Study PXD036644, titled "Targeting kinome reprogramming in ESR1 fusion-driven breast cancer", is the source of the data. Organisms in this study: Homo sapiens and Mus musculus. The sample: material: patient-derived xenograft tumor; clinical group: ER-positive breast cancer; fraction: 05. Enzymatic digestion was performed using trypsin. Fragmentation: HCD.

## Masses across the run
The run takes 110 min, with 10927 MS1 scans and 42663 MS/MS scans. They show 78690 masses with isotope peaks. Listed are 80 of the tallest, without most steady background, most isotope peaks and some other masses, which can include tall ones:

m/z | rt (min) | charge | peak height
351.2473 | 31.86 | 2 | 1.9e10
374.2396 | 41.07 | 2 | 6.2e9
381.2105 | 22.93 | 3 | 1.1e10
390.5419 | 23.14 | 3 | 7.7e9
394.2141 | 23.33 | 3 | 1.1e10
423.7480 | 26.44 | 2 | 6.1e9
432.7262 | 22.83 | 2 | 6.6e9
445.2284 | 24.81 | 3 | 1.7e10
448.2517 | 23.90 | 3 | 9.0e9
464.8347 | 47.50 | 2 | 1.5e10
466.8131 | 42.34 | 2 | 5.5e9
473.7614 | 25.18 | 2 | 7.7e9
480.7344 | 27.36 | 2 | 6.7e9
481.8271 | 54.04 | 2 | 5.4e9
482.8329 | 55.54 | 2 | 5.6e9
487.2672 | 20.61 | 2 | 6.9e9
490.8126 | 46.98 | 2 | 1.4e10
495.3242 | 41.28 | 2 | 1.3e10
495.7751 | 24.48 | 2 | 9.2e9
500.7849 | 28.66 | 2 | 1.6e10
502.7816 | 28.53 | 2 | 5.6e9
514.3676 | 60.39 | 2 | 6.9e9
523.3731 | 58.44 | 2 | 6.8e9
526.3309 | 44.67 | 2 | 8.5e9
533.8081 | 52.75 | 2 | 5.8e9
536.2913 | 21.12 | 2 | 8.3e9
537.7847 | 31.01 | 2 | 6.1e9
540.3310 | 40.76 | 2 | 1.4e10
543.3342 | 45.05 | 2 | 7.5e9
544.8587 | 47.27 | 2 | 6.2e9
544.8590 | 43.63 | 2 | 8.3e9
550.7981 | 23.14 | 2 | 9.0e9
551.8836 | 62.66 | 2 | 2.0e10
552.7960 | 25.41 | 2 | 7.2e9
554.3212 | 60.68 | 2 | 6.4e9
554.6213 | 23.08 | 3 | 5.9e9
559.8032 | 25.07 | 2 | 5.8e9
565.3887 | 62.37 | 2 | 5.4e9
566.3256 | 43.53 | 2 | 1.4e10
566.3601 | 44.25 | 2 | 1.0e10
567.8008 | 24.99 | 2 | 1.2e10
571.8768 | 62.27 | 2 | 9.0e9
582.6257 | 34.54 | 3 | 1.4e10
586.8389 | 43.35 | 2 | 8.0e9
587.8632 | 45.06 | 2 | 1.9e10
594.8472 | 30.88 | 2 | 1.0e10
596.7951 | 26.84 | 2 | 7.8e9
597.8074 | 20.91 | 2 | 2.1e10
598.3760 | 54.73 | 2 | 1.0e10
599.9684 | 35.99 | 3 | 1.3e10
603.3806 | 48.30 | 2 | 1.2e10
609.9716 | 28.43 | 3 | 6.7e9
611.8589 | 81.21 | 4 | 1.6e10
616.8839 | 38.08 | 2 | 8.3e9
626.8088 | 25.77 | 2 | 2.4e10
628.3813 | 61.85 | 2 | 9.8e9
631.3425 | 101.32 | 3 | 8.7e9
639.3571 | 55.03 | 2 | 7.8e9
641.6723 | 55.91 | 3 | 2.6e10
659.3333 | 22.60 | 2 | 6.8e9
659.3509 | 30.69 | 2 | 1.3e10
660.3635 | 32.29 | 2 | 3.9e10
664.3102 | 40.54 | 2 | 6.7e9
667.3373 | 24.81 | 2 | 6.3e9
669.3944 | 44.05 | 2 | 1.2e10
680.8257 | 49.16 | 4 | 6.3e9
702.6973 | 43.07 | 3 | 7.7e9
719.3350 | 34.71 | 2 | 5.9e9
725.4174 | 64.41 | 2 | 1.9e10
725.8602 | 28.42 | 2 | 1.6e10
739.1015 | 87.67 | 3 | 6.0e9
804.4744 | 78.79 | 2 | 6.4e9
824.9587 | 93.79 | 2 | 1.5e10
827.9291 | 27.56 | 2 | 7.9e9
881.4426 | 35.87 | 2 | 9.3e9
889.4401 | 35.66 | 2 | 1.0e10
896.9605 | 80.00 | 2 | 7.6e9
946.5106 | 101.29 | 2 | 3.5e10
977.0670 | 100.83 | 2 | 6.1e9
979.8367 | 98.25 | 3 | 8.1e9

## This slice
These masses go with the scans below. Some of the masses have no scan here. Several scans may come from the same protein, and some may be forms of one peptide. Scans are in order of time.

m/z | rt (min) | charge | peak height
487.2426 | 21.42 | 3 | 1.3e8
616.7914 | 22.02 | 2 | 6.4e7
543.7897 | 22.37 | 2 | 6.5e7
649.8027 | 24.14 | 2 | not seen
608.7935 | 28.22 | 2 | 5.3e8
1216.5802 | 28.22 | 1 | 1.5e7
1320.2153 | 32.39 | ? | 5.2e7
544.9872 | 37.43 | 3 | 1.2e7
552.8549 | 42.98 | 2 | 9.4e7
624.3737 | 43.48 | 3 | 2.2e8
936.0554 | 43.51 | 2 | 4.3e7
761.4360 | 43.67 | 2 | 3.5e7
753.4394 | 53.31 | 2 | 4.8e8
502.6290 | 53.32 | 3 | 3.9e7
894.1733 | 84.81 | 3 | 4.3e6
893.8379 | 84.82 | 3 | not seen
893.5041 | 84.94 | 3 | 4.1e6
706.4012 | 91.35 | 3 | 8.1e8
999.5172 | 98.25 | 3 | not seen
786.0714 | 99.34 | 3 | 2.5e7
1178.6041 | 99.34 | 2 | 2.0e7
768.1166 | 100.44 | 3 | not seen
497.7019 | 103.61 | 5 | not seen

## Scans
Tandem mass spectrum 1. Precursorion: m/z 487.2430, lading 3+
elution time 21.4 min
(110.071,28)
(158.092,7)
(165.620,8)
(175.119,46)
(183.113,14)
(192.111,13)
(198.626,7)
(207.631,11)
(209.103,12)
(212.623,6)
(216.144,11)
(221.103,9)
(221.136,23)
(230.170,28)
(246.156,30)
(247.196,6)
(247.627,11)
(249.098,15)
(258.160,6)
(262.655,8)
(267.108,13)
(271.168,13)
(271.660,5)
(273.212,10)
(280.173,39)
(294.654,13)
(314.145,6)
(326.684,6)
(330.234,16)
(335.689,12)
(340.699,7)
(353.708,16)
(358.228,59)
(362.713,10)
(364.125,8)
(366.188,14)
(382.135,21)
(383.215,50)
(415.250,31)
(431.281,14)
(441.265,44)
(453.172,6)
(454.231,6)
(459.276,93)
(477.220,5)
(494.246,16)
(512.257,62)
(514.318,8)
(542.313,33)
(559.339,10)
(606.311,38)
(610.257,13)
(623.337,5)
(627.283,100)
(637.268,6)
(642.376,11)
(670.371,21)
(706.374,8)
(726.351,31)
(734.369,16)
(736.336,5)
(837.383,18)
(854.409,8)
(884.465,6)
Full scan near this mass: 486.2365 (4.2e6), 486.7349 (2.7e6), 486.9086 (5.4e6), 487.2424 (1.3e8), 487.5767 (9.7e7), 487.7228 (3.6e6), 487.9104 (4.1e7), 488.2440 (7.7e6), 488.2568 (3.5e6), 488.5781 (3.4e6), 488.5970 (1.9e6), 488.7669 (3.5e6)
Peak labels: 175.119 -> y1, 246.156 -> y2, 383.215 -> y3, 192.111 -> y3²⁺, 512.257 -> y4, 627.283 -> y5, 314.145 -> y5²⁺, 726.351 -> y6, 854.409 -> y7, 358.228 -> b1, 459.276 -> b2, 606.311 -> b3, 734.369 -> b4, 158.092 -> y1-NH3, 366.188 -> y3-NH3, 494.246 -> y4-H2O, 247.627 -> y4-H2O²⁺, 610.257 -> y5-NH3, 837.383 -> y7-NH3, 441.265 -> b2-H2O, 542.313 -> b3-CH4SO, 670.371 -> b4-CH4SO, 884.465 -> b6-CH4SO, 330.234 -> a1, 431.281 -> a2, 706.374 -> a4, 209.103 -> int HA, 249.098 -> int EH-H2O, 267.108 -> int EH, 364.125 -> int DEH-H2O, 382.135 -> int DEH, 453.172 -> int DEHA, 110.071 -> imm(H), 230.170 -> tag ion
Proposed peptide: (+229.16)-QTM(+15.99)QVDEHAR
Probability correct: 0.99
Runners-up: -
Source protein: 3-ketoacyl-CoA thiolase, mitochondrial (ACAA2, P42765)

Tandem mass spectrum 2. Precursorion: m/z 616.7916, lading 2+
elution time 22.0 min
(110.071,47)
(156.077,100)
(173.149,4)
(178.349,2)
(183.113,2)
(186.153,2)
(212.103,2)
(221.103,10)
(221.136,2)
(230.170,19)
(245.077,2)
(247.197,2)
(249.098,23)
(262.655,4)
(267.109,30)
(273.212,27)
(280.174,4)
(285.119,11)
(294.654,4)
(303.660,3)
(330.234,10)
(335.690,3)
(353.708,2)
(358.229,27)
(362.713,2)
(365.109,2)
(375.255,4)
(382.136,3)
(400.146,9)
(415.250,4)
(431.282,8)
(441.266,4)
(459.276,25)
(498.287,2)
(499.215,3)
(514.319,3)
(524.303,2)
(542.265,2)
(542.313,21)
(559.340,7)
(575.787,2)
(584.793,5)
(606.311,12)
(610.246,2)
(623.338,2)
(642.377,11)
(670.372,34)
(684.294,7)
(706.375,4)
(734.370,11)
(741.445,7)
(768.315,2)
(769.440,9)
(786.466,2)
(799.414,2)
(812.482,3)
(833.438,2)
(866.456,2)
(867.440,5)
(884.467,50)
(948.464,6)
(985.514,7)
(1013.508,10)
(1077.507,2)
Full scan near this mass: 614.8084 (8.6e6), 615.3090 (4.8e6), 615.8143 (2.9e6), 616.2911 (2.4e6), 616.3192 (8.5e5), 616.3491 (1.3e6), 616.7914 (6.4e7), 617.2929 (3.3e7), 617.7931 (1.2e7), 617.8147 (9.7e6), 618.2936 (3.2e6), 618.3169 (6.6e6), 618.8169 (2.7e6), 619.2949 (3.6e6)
Against scan 1, this peptide measures about 227.14 Da lighter. Recurring here: scan 1's b1, b2, b3 and b4. Moved by the same mass: scan 1's y3 to 156.077 (y1 here), y4 to 285.119 (y2 here), y5 to 400.146 (y3 here), y6 to 499.215 (y4 here).
Peak labels: 156.077 -> y1, 285.119 -> y2, 400.146 -> y3, 499.215 -> y4, 358.229 -> b1, 459.276 -> b2, 606.311 -> b3, 734.370 -> b4, 833.438 -> b5, 948.464 -> b6, 1077.507 -> b7, 267.109 -> y2-H2O, 382.136 -> y3-H2O, 610.246 -> y5-NH3, 441.266 -> b2-H2O, 542.313 -> b3-CH4SO, 670.372 -> b4-CH4SO, 769.440 -> b5-CH4SO, 884.467 -> b6-CH4SO, 1013.508 -> b7-CH4SO, 330.234 -> a1, 431.282 -> a2, 706.375 -> a4, 584.793 -> precursor-CH4SO²⁺, 245.077 -> int DE, 110.071 -> imm(H), 230.170 -> tag ion
Proposed peptide: (+229.16)-QTM(+15.99)QVDEH
Probability correct: 0.99
Runners-up: -
Source protein: 3-ketoacyl-CoA thiolase, mitochondrial (ACAA2, P42765)

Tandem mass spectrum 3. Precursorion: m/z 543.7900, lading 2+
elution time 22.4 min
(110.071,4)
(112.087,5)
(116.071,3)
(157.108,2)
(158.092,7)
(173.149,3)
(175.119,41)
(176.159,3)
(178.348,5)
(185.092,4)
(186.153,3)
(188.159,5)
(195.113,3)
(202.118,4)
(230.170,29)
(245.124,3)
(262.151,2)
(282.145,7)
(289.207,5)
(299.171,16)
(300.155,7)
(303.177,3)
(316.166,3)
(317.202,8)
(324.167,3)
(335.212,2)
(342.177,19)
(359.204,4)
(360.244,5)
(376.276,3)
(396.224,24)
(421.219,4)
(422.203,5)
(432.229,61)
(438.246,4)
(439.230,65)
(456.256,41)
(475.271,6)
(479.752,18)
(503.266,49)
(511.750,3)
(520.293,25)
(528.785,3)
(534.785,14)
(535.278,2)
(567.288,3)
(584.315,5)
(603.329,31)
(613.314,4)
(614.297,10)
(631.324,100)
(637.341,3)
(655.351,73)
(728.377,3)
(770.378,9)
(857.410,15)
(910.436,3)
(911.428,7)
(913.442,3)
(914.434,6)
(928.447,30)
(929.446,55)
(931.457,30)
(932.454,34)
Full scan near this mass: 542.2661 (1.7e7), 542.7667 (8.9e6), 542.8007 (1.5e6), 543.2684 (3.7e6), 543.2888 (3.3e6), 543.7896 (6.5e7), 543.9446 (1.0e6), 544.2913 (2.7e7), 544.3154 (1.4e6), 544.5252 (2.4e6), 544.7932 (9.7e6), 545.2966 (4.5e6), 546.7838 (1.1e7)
Peak labels: 175.119 -> y1, 262.151 -> y2, 359.204 -> y3, 456.256 -> y4, 584.315 -> y5, 655.351 -> y6, 770.378 -> y7, 317.202 -> b1, 432.229 -> b2, 503.266 -> b3, 631.324 -> b4, 728.377 -> b5, 157.108 -> y1-H2O, 158.092 -> y1-NH3, 245.124 -> y2-NH3, 342.177 -> y3-NH3, 438.246 -> y4-H2O, 439.230 -> y4-NH3, 567.288 -> y5-NH3, 637.341 -> y6-H2O, 613.314 -> b4-H2O, 614.297 -> b4-NH3, 289.207 -> a1, 475.271 -> a3, 603.329 -> a4, 534.785 -> precursor-H2O²⁺, 535.278 -> precursor-NH3²⁺, 185.092 -> int PS, 195.113 -> int PP, 282.145 -> int PPS, 112.087 -> imm(R-NH3), 230.170 -> tag ion
Proposed peptide: (+229.16)-SDAQPPSR
Probability correct: 0.99
Runners-up: -
Source protein: Ubinuclein-2 (UBN2, Q6ZU65)

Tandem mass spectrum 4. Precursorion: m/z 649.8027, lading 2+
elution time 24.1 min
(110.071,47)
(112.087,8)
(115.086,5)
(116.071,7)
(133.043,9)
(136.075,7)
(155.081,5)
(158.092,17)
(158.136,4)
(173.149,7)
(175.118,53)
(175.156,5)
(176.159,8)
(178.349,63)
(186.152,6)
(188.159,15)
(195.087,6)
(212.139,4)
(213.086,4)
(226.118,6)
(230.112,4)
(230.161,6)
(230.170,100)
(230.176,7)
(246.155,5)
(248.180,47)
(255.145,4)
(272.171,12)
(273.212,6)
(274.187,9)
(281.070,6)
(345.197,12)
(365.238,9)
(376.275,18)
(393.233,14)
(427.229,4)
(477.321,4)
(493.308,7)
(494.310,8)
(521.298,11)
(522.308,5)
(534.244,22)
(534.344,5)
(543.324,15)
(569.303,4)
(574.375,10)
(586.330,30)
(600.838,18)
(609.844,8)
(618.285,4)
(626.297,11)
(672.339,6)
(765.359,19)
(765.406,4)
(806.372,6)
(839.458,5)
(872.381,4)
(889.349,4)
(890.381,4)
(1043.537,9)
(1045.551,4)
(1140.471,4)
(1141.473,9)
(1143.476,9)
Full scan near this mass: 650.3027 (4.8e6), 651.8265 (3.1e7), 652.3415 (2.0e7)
Peak labels: 175.118 -> y1, 246.155 -> y2, 534.244 -> y4, 393.233 -> b1, 765.359 -> b4, 158.092 -> y1-NH3, 889.349 -> y7-NH3, 365.238 -> a1, 112.087 -> imm(R-NH3), 133.043 -> imm(C(cam)), 136.075 -> imm(Y), 230.170 -> tag ion
Proposed peptide: (+229.16)-YQEDC(+57.02)QAR
Probability correct: 0.98
Runners-up: -
Source protein: Ubinuclein-2 (UBN2, Q6ZU65)

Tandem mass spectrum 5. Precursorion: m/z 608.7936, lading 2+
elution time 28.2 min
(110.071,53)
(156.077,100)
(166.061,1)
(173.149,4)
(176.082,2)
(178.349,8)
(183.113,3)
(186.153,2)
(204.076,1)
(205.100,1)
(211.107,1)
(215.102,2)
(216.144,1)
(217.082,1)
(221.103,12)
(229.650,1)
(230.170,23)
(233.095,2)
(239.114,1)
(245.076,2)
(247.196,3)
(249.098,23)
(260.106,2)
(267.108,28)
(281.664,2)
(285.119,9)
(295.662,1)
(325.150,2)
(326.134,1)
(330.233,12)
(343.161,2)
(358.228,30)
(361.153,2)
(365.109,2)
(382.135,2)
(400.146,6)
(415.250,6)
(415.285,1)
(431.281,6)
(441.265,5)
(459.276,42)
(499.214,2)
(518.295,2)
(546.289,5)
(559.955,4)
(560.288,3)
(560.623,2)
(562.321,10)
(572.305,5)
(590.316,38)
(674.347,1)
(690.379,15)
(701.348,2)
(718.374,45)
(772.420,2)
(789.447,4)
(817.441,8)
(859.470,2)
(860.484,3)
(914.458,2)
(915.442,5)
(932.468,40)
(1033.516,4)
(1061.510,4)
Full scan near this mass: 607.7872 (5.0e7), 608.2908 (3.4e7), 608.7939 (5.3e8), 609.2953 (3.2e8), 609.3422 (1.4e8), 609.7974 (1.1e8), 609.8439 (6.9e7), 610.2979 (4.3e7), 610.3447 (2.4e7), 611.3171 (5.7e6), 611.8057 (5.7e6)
Compared with scan 2, the neutral mass is about 16.00 Da lighter. Recurring here: that scan's b1, b2, y1, y2, y3 and y4. Shifted by that mass: that scan's b3 to 590.316, b4 to 718.374, b5 to 817.441, b6 to 932.468, b7 to 1061.510.
Peak labels: 156.077 -> y1, 285.119 -> y2, 400.146 -> y3, 499.214 -> y4, 358.228 -> b1, 459.276 -> b2, 590.316 -> b3, 718.374 -> b4, 817.441 -> b5, 932.468 -> b6, 1061.510 -> b7, 267.108 -> y2-H2O, 382.135 -> y3-H2O, 441.265 -> b2-H2O, 572.305 -> b3-H2O, 701.348 -> b4-NH3, 914.458 -> b6-H2O, 915.442 -> b6-NH3, 330.233 -> a1, 431.281 -> a2, 562.321 -> a3, 690.379 -> a4, 789.447 -> a5, 1033.516 -> a7, 205.100 -> int TM-CO, 215.102 -> int VD, 217.082 -> int DE-CO, 233.095 -> int TM, 245.076 -> int DE, 260.106 -> int MQ, 343.161 -> int QVD, 361.153 -> int TMQ, 110.071 -> imm(H), 230.170 -> tag ion
Proposed peptide: (+229.16)-QTMQVDEH
Probability correct: 0.99
Runners-up: -
Source protein: 3-ketoacyl-CoA thiolase, mitochondrial (ACAA2, P42765)

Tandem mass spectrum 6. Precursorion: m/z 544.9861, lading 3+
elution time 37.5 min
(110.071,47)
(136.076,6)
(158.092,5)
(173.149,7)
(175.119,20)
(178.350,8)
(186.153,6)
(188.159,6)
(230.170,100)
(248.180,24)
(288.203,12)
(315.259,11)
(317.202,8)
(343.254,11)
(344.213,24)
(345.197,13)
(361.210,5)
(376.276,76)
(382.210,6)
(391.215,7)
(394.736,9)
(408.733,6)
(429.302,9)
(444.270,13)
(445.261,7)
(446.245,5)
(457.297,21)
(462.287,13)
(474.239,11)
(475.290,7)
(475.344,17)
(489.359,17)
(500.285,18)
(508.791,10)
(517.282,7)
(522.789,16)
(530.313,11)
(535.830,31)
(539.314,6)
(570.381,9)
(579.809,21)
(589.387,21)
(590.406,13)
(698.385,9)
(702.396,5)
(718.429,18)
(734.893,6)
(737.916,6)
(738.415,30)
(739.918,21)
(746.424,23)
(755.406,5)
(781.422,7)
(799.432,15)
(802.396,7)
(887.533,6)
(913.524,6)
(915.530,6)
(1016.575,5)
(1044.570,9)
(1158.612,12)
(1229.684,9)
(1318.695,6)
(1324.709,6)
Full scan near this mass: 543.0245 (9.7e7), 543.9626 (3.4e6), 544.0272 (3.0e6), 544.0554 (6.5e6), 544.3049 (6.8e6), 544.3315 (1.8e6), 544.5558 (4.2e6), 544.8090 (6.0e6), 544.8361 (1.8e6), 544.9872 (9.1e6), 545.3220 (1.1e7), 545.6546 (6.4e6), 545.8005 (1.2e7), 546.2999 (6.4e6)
Peak labels: 376.276 -> y1, 475.344 -> y2, 589.387 -> y3, 718.429 -> y4, 361.210 -> b1, 408.733 -> b5²⁺, 915.530 -> b6, 1044.570 -> b7, 522.789 -> b7²⁺, 1158.612 -> b8, 579.809 -> b8²⁺, 500.285 -> b2-NH3, 698.385 -> b4-NH3, 799.432 -> b5-NH3, 887.533 -> a6, 1016.575 -> a7, 539.314 -> precursor-NH3³⁺, 230.170 -> tag ion
Proposed peptide: (+229.16)-MRPTTVENVK(+229.16)
Probability correct: 0.99
Runners-up: -
Source protein: Bifunctional 3'-5' exonuclease/ATP-dependent helicase WRN (WRN, Q14191)

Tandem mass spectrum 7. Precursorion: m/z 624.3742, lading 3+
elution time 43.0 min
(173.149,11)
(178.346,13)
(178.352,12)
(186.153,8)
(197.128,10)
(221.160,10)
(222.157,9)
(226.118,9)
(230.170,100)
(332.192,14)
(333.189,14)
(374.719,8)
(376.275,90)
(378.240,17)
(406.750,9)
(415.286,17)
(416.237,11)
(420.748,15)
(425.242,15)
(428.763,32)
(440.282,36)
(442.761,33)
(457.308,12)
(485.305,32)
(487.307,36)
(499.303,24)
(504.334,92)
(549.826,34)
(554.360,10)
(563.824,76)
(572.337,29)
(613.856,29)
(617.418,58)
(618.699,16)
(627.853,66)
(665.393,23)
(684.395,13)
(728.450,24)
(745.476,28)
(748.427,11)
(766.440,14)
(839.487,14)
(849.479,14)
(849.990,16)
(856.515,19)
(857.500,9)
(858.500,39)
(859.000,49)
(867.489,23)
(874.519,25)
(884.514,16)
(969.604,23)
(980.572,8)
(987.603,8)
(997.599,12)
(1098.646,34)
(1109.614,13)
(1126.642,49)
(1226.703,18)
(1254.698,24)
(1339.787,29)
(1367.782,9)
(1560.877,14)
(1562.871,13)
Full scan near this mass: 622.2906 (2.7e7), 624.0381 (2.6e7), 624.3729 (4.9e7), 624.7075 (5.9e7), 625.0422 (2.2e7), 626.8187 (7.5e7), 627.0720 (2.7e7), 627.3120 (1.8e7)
Peak labels: 376.275 -> y1, 504.334 -> y2, 617.418 -> y3, 745.476 -> y4, 874.519 -> y5, 987.603 -> y6, 457.308 -> b2, 554.360 -> b3, 884.514 -> b6, 442.761 -> b6²⁺, 997.599 -> b7, 499.303 -> b7²⁺, 1126.642 -> b8, 563.824 -> b8²⁺, 1254.698 -> b9, 627.853 -> b9²⁺, 1367.782 -> b10, 684.395 -> b10²⁺, 748.427 -> b11²⁺, 487.307 -> y2-NH3, 728.450 -> y4-NH3, 856.515 -> y5-H2O, 857.500 -> y5-NH3, 440.282 -> b2-NH3, 665.393 -> b4-NH3, 766.440 -> b5-NH3, 867.489 -> b6-NH3, 980.572 -> b7-NH3, 1109.614 -> b8-NH3, 969.604 -> a7, 1098.646 -> a8, 1226.703 -> a9, 1339.787 -> a10, 618.699 -> precursor-NH3³⁺, 226.118 -> int PQ, 230.170 -> tag ion
Proposed peptide: (+229.16)-ARPQTTLEQLQK(+229.16)
Probability correct: 0.99
Runners-up: -
Source protein: 3-ketoacyl-CoA thiolase, mitochondrial (ACAA2, P42765)

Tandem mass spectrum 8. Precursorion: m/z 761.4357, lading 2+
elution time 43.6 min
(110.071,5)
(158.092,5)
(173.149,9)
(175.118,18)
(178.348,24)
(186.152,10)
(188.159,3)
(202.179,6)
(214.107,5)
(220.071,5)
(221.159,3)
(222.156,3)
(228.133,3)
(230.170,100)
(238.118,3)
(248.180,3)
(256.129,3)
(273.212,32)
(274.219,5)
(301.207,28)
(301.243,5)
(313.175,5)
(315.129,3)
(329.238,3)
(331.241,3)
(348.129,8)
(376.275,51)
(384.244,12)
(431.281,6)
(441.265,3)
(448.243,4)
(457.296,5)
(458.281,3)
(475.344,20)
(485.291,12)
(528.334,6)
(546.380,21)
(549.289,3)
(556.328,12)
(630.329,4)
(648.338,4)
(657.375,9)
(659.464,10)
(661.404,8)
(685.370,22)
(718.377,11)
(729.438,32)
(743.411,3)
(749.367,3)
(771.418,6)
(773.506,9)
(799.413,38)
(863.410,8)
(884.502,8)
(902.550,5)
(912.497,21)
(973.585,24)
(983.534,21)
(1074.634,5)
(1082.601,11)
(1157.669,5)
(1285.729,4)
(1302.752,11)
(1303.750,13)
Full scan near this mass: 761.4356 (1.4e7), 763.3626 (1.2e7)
Peak labels: 376.275 -> y1, 475.344 -> y2, 546.380 -> y3, 659.464 -> y4, 773.506 -> y5, 902.550 -> y6, 973.585 -> y7, 1074.634 -> y8, 301.207 -> b1, 448.243 -> b2, 549.289 -> b3, 749.367 -> b5, 863.410 -> b6, 1157.669 -> y9-CH4SO, 384.244 -> b2-CH4SO, 485.291 -> b3-CH4SO, 556.328 -> b4-CH4SO, 685.370 -> b5-CH4SO, 799.413 -> b6-CH4SO, 912.497 -> b7-CH4SO, 983.534 -> b8-CH4SO, 1082.601 -> b9-CH4SO, 273.212 -> a1, 729.438 -> precursor-CH4SO²⁺, 315.129 -> int AEN, 230.170 -> tag ion
Proposed peptide: (+229.16)-AM(+15.99)TAENLAVK(+229.16)
Probability correct: 0.99
Runners-up: -
Source protein: 3-ketoacyl-CoA thiolase, mitochondrial (ACAA2, P42765)

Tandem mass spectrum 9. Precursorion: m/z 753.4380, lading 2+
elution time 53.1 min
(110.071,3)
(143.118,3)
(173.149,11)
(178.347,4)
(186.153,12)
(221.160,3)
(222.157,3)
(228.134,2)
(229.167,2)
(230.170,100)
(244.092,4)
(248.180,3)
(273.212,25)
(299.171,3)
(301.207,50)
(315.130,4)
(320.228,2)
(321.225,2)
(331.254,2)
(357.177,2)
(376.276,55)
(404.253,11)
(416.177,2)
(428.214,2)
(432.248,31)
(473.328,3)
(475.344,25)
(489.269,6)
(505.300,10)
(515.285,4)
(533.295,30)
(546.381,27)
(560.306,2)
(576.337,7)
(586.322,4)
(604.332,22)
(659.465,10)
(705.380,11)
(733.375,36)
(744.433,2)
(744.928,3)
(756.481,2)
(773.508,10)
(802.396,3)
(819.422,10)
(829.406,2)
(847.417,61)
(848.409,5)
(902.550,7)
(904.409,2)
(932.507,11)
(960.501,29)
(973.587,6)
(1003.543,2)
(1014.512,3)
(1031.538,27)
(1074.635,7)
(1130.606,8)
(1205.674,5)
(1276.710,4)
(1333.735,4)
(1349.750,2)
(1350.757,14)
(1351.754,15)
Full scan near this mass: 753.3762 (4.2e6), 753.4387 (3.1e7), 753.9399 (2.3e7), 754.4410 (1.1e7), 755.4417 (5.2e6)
Compared with scan 8, the neutral mass is about 16.00 Da lighter. Shared peaks include scan 8's y1, y2, y3, y4, y5, y6, y7 and y8. Moved by the same mass: scan 8's b2 to 432.248, b3 to 533.295, b5 to 733.375, b6 to 847.417.
Peak labels: 376.276 -> y1, 475.344 -> y2, 546.381 -> y3, 659.465 -> y4, 773.508 -> y5, 902.550 -> y6, 973.587 -> y7, 1074.635 -> y8, 1205.674 -> y9, 301.207 -> b1, 432.248 -> b2, 533.295 -> b3, 604.332 -> b4, 733.375 -> b5, 847.417 -> b6, 960.501 -> b7, 1031.538 -> b8, 1130.606 -> b9, 756.481 -> y5-NH3, 515.285 -> b3-H2O, 586.322 -> b4-H2O, 829.406 -> b6-H2O, 1014.512 -> b8-NH3, 273.212 -> a1, 404.253 -> a2, 505.300 -> a3, 576.337 -> a4, 705.380 -> a5, 819.422 -> a6, 932.507 -> a7, 1003.543 -> a8, 744.433 -> precursor-H2O²⁺, 744.928 -> precursor-NH3²⁺, 228.134 -> int NL, 244.092 -> int EN, 299.171 -> int NLA, 315.130 -> int AEN, 357.177 -> int ENL, 416.177 -> int TAEN, 428.214 -> int AENL, 230.170 -> tag ion
Proposed peptide: (+229.16)-AMTAENLAVK(+229.16)
Probability correct: 0.99
Runners-up: -
Source protein: 3-ketoacyl-CoA thiolase, mitochondrial (ACAA2, P42765)

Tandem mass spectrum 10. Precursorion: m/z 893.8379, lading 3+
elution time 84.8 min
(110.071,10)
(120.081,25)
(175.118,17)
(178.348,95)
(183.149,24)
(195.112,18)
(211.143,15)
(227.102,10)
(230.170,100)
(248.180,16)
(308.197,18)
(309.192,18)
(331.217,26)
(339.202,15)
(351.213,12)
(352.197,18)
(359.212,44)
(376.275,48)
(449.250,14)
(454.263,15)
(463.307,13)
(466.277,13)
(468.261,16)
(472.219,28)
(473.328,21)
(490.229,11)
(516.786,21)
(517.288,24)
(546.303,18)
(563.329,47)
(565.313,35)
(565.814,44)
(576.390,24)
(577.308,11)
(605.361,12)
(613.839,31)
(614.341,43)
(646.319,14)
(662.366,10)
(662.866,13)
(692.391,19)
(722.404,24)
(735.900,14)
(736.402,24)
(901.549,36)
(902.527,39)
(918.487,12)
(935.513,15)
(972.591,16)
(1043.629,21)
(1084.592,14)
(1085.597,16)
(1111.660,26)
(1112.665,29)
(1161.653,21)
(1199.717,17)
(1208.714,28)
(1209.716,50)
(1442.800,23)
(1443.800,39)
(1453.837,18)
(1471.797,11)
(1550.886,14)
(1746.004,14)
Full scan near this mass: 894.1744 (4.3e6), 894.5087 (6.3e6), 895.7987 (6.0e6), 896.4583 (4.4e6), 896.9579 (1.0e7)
Peak labels: 175.118 -> y1, 466.277 -> y4, 563.329 -> y5, 1111.660 -> y10, 1208.714 -> y11, 359.212 -> b1, 935.513 -> b6, 468.261 -> b6²⁺, 516.786 -> b7²⁺, 565.313 -> b8²⁺, 613.839 -> b9²⁺, 662.366 -> b10²⁺, 735.900 -> b11²⁺, 351.213 -> y3-H2O, 352.197 -> y3-NH3, 449.250 -> y4-NH3, 546.303 -> y5-NH3, 692.391 -> b4-NH3, 918.487 -> b6-NH3, 331.217 -> a1, 308.197 -> int PPL, 339.202 -> int PLQ, 577.308 -> int PPRPE, 120.081 -> imm(F), 230.170 -> tag ion, 517.288 -> b7²⁺ 13C, 565.814 -> b8²⁺ 13C, 614.341 -> b9²⁺ 13C, 662.866 -> b10²⁺ 13C, 736.402 -> b11²⁺ 13C, 1112.665 -> y10 13C, 1209.716 -> y11 13C
Proposed peptide: (+229.16)-EPPRPEPPPPFPPLPLQPPPPR selected as M+1
Probability correct: 0.90
Runners-up: -
Source protein: Ubinuclein-2 (UBN2, Q6ZU65)

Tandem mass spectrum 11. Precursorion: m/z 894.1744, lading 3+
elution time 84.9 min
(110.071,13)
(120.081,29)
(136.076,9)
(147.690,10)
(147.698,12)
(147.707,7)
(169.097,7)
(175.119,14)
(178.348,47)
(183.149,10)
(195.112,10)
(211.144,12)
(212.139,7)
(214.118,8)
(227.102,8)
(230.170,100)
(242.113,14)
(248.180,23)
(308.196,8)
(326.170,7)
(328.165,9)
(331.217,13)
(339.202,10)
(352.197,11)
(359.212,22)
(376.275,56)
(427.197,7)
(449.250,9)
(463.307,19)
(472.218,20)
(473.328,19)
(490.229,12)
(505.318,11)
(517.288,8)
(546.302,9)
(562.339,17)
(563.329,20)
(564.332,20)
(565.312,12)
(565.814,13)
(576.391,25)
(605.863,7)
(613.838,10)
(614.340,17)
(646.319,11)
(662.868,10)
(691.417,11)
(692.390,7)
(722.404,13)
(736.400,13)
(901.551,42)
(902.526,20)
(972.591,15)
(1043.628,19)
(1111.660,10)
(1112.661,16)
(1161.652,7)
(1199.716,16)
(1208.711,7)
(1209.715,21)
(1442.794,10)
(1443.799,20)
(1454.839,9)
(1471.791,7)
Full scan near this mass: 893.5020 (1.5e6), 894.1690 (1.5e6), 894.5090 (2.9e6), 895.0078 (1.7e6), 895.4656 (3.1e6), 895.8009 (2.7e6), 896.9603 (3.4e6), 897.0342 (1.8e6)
Peak labels: 175.119 -> y1, 563.329 -> y5, 1111.660 -> y10, 1208.711 -> y11, 359.212 -> b1, 565.312 -> b8²⁺, 613.838 -> b9²⁺, 352.197 -> y3-NH3, 449.250 -> y4-NH3, 546.302 -> y5-NH3, 692.390 -> b4-NH3, 331.217 -> a1, 120.081 -> imm(F), 230.170 -> tag ion, 564.332 -> y5 13C, 565.814 -> b8²⁺ 13C, 614.340 -> b9²⁺ 13C, 1112.661 -> y10 13C, 1209.715 -> y11 13C
Proposed peptide: (+229.16)-EPPRPEPPPPFPPLPLQPPPPR selected as M+2
Probability correct: 0.90
Runners-up: -
Source protein: Ubinuclein-2 (UBN2, Q6ZU65)

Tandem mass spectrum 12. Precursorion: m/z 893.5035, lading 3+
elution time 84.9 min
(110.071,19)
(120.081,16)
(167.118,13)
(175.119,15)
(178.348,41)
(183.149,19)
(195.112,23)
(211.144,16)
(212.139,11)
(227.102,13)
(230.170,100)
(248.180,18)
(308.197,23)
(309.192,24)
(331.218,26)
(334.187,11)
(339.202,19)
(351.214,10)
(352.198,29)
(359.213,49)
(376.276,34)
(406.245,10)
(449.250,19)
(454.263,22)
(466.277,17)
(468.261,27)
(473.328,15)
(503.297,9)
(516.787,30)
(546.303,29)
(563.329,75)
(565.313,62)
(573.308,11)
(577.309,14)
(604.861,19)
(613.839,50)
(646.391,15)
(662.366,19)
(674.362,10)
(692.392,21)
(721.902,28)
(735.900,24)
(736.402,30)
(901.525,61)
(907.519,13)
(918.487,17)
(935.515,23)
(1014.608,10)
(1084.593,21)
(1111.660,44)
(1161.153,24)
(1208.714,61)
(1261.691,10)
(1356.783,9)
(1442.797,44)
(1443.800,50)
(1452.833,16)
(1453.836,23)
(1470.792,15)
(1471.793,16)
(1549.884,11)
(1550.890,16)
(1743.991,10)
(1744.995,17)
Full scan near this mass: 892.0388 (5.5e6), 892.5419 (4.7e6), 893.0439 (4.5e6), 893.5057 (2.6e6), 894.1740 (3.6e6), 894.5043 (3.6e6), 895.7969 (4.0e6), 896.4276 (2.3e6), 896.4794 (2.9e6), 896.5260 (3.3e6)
Peak labels: 175.119 -> y1, 466.277 -> y4, 563.329 -> y5, 901.525 -> y8, 1014.608 -> y9, 1111.660 -> y10, 1208.714 -> y11, 604.861 -> y11²⁺, 1452.833 -> y13, 1549.884 -> y14, 1743.991 -> y16, 359.213 -> b1, 935.515 -> b6, 468.261 -> b6²⁺, 516.787 -> b7²⁺, 565.313 -> b8²⁺, 613.839 -> b9²⁺, 662.366 -> b10²⁺, 1470.792 -> b11, 735.900 -> b11²⁺, 351.214 -> y3-H2O, 352.198 -> y3-NH3, 449.250 -> y4-NH3, 546.303 -> y5-NH3, 674.362 -> y6-NH3, 692.392 -> b4-NH3, 918.487 -> b6-NH3, 331.218 -> a1, 907.519 -> a6, 1442.797 -> a11, 167.118 -> int PP-CO, 183.149 -> int PL-CO, 195.112 -> int PP, 211.144 -> int PL, 227.102 -> int PE, 308.197 -> int PPL, 339.202 -> int PLQ, 577.309 -> int PPRPE, 646.391 -> int PPLPLQ, 120.081 -> imm(F), 230.170 -> tag ion, 736.402 -> b11²⁺ 13C, 1443.800 -> a11 13C, 1453.836 -> y13 13C, 1471.793 -> b11 13C, 1550.890 -> y14 13C, 1744.995 -> y16 13C
Proposed peptide: (+229.16)-EPPRPEPPPPFPPLPLQPPPPR
Probability correct: 0.99
Runners-up: -
Source protein: Ubinuclein-2 (UBN2, Q6ZU65)

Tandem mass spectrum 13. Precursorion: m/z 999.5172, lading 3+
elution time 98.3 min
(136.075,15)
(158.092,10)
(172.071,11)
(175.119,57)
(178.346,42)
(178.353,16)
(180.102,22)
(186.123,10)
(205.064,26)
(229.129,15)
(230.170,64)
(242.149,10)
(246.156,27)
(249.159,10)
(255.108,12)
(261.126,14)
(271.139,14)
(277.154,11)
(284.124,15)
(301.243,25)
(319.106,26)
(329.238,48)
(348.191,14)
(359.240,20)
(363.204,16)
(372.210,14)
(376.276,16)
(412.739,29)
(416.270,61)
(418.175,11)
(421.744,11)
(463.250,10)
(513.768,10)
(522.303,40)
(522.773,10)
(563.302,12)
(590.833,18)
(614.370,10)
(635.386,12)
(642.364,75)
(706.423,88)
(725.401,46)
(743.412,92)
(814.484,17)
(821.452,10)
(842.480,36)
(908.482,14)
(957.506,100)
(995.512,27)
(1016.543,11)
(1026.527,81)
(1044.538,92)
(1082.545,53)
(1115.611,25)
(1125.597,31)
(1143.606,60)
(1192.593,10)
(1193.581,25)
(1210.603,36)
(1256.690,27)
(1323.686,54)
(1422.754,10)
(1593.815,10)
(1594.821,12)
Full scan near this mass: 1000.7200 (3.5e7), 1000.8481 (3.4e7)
Peak labels: 175.119 -> y1, 246.156 -> y2, 359.240 -> y3, 522.303 -> y4, 635.386 -> y5, 706.423 -> y6, 821.452 -> y7, 908.482 -> y8, 995.512 -> y9, 1082.545 -> y10, 1210.603 -> y11, 1323.686 -> y12, 1422.754 -> y13, 1593.815 -> y15, 329.238 -> b1, 416.270 -> b2, 642.364 -> b4, 743.412 -> b5, 842.480 -> b6, 957.506 -> b7, 1044.538 -> b8, 1143.606 -> b9, 1256.690 -> b10, 158.092 -> y1-NH3, 229.129 -> y2-NH3, 1192.593 -> y11-H2O, 1193.581 -> y11-NH3, 725.401 -> b5-H2O, 1026.527 -> b8-H2O, 1125.597 -> b9-H2O, 301.243 -> a1, 614.370 -> a4, 814.484 -> a6, 1016.543 -> a8, 1115.611 -> a9, 172.071 -> int GN, 205.064 -> int M(+15.99)G, 242.149 -> int LQ, 249.159 -> int IY-CO, 261.126 -> int IM(+15.99), 271.139 -> int GNV, 277.154 -> int IY, 319.106 -> int M(+15.99)GN, 348.191 -> int AIY, 418.175 -> int M(+15.99)GNV, 136.075 -> imm(Y), 230.170 -> tag ion, 1594.821 -> y15 13C
Proposed peptide: (+229.16)-VSPETVDSVIM(+15.99)GNVLQSSSDAIYLAR
Probability correct: 0.99
Runners-up: -
Source protein: 3-ketoacyl-CoA thiolase, mitochondrial (ACAA2, P42765)

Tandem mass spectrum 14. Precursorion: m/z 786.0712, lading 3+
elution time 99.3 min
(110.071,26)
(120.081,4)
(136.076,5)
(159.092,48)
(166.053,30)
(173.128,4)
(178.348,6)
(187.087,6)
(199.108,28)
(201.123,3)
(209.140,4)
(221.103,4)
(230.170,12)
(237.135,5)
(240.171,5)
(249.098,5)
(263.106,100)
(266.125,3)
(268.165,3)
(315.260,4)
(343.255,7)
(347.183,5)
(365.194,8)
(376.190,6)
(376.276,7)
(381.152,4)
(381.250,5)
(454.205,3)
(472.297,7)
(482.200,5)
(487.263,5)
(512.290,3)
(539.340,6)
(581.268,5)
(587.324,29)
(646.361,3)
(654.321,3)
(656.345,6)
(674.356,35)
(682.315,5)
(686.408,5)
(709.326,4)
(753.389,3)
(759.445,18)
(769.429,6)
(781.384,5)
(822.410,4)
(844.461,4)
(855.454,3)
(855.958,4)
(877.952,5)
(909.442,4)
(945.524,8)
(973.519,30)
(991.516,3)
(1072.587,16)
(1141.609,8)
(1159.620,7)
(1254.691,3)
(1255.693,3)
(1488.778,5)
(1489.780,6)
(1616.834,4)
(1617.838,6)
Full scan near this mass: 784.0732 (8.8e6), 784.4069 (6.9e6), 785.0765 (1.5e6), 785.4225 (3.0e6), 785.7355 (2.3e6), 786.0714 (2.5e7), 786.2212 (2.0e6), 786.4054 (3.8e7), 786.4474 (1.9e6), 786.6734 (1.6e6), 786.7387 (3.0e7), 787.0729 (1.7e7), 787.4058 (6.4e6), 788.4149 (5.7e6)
Peak labels: 166.053 -> y1, 263.106 -> y2, 376.190 -> y3, 343.255 -> b1, 472.297 -> b2, 587.324 -> b3, 674.356 -> b4, 973.519 -> b6, 1072.587 -> b7, 1159.620 -> b8, 1488.778 -> b11, 1616.834 -> b12, 199.108 -> y2-CH4SO, 656.345 -> b4-H2O, 769.429 -> b5-H2O, 1141.609 -> b8-H2O, 1254.691 -> b9-H2O, 315.260 -> a1, 646.361 -> a4, 945.524 -> a6, 173.128 -> int SL-CO, 201.123 -> int SL, 209.140 -> int HV-CO, 237.135 -> int HV, 266.125 -> int QH, 365.194 -> int QHV, 381.152 -> int DQH, 482.200 -> int TDQH, 110.071 -> imm(H), 159.092 -> imm(W), 230.170 -> tag ion, 1255.693 -> b9-H2O 13C, 1489.780 -> b11 13C, 1617.838 -> b12 13C
Proposed peptide: (+229.16)-LEDSLWVSLTDQHVQLPM(+15.99)
Probability correct: 0.98
Runners-up: -
Source protein: 3-ketoacyl-CoA thiolase, mitochondrial (ACAA2, P42765)

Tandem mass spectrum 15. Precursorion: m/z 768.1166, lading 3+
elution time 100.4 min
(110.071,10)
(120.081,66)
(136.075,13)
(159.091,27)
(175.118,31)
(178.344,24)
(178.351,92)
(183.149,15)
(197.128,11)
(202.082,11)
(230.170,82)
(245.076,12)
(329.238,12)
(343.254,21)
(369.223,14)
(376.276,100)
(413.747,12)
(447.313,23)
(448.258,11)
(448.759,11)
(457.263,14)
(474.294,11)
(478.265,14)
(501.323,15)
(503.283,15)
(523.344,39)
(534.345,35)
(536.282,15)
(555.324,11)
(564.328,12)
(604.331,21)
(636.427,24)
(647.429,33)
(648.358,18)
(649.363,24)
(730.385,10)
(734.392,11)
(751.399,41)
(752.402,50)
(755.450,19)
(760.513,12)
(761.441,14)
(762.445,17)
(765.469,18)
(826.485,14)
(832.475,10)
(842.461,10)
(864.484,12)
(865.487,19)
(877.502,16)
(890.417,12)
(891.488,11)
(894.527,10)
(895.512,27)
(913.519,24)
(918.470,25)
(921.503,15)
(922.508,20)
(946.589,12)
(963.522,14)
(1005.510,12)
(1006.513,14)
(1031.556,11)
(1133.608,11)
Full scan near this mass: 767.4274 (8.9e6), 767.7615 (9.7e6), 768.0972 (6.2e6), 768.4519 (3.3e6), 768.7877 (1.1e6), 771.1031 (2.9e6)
Peak labels: 376.276 -> y1, 447.313 -> y2, 534.345 -> y3, 647.429 -> y4, 760.513 -> y5, 946.589 -> y6, 329.238 -> b1, 755.450 -> b5, 826.485 -> b6, 913.519 -> b7, 895.512 -> b7-H2O, 762.445 -> precursor-NH3³⁺, 159.091 -> imm(W), 230.170 -> tag ion
Proposed peptide: (+229.16)-VPVTEASITASAWILSAK(+229.16)
Probability correct: 0.99
Runners-up: -
Source protein: N-acetylmuramoyl-L-alanine amidase (Pglyrp2, Q8VCS0, Mus musculus)

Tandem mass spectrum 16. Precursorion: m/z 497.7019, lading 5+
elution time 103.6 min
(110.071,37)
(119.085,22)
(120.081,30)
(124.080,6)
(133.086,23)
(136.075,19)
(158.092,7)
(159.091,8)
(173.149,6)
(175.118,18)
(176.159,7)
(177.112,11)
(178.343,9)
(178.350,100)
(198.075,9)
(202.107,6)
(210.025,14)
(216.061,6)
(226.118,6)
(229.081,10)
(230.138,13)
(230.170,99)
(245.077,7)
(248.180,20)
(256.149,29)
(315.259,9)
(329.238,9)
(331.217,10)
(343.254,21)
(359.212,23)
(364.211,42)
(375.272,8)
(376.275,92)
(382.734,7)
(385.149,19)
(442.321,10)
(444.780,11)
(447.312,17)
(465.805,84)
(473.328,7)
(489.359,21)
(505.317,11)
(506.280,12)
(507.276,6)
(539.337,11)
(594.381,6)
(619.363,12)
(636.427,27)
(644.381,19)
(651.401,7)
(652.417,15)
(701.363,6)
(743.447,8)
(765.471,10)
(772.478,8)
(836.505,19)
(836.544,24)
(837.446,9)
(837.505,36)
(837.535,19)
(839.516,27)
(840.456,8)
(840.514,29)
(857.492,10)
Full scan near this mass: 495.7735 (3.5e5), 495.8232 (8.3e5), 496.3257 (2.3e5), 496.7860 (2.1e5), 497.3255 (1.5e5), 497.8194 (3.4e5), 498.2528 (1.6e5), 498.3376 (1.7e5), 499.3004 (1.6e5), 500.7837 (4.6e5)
Peak labels: no assignments
Proposed peptide: no reliable match

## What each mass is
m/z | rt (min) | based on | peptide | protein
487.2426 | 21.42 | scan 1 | (+229.16)-QTM(+15.99)QVDEHAR | ACAA2
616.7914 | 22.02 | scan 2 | (+229.16)-QTM(+15.99)QVDEH | ACAA2
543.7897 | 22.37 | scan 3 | (+229.16)-SDAQPPSR | UBN2
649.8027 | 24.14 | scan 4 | (+229.16)-YQEDC(+57.02)QAR | UBN2
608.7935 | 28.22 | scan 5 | (+229.16)-QTMQVDEH | ACAA2
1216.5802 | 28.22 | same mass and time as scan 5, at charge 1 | (+229.16)-QTMQVDEH | ACAA2
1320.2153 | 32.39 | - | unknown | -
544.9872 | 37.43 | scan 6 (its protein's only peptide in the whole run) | (+229.16)-MRPTTVENVK(+229.16) | WRN (rests on one peptide)
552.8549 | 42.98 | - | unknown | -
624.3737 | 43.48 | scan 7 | (+229.16)-ARPQTTLEQLQK(+229.16) | ACAA2
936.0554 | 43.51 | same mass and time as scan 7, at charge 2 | (+229.16)-ARPQTTLEQLQK(+229.16) | ACAA2
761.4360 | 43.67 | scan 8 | (+229.16)-AM(+15.99)TAENLAVK(+229.16) | ACAA2
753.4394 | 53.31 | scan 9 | (+229.16)-AMTAENLAVK(+229.16) | ACAA2
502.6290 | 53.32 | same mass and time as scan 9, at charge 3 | (+229.16)-AMTAENLAVK(+229.16) | ACAA2
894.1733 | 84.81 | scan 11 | (+229.16)-EPPRPEPPPPFPPLPLQPPPPR selected as M+2 | UBN2
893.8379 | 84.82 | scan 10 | (+229.16)-EPPRPEPPPPFPPLPLQPPPPR selected as M+1 | UBN2
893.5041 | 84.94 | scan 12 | (+229.16)-EPPRPEPPPPFPPLPLQPPPPR | UBN2
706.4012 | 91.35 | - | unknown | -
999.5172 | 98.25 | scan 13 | (+229.16)-VSPETVDSVIM(+15.99)GNVLQSSSDAIYLAR | ACAA2
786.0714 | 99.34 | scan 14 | (+229.16)-LEDSLWVSLTDQHVQLPM(+15.99) | ACAA2
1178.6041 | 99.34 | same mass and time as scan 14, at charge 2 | (+229.16)-LEDSLWVSLTDQHVQLPM(+15.99) | ACAA2
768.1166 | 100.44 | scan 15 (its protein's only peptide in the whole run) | (+229.16)-VPVTEASITASAWILSAK(+229.16) | Pglyrp2 (rests on one peptide)
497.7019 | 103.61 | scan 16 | unknown | -

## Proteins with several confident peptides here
- Scans 1, 2, 5, 7, 8, 9, 13 and 14: 6 peptides of 3-ketoacyl-CoA thiolase, mitochondrial (ACAA2, P42765). These scans cover residues 46-71, 144-171 and 215-234 of its 397 residues.
- Scans 3, 4, 10, 11 and 12: 3 peptides of Ubinuclein-2 (UBN2, Q6ZU65). These scans cover residues 61-68, 89-110 and 558-565 of its 1347 residues.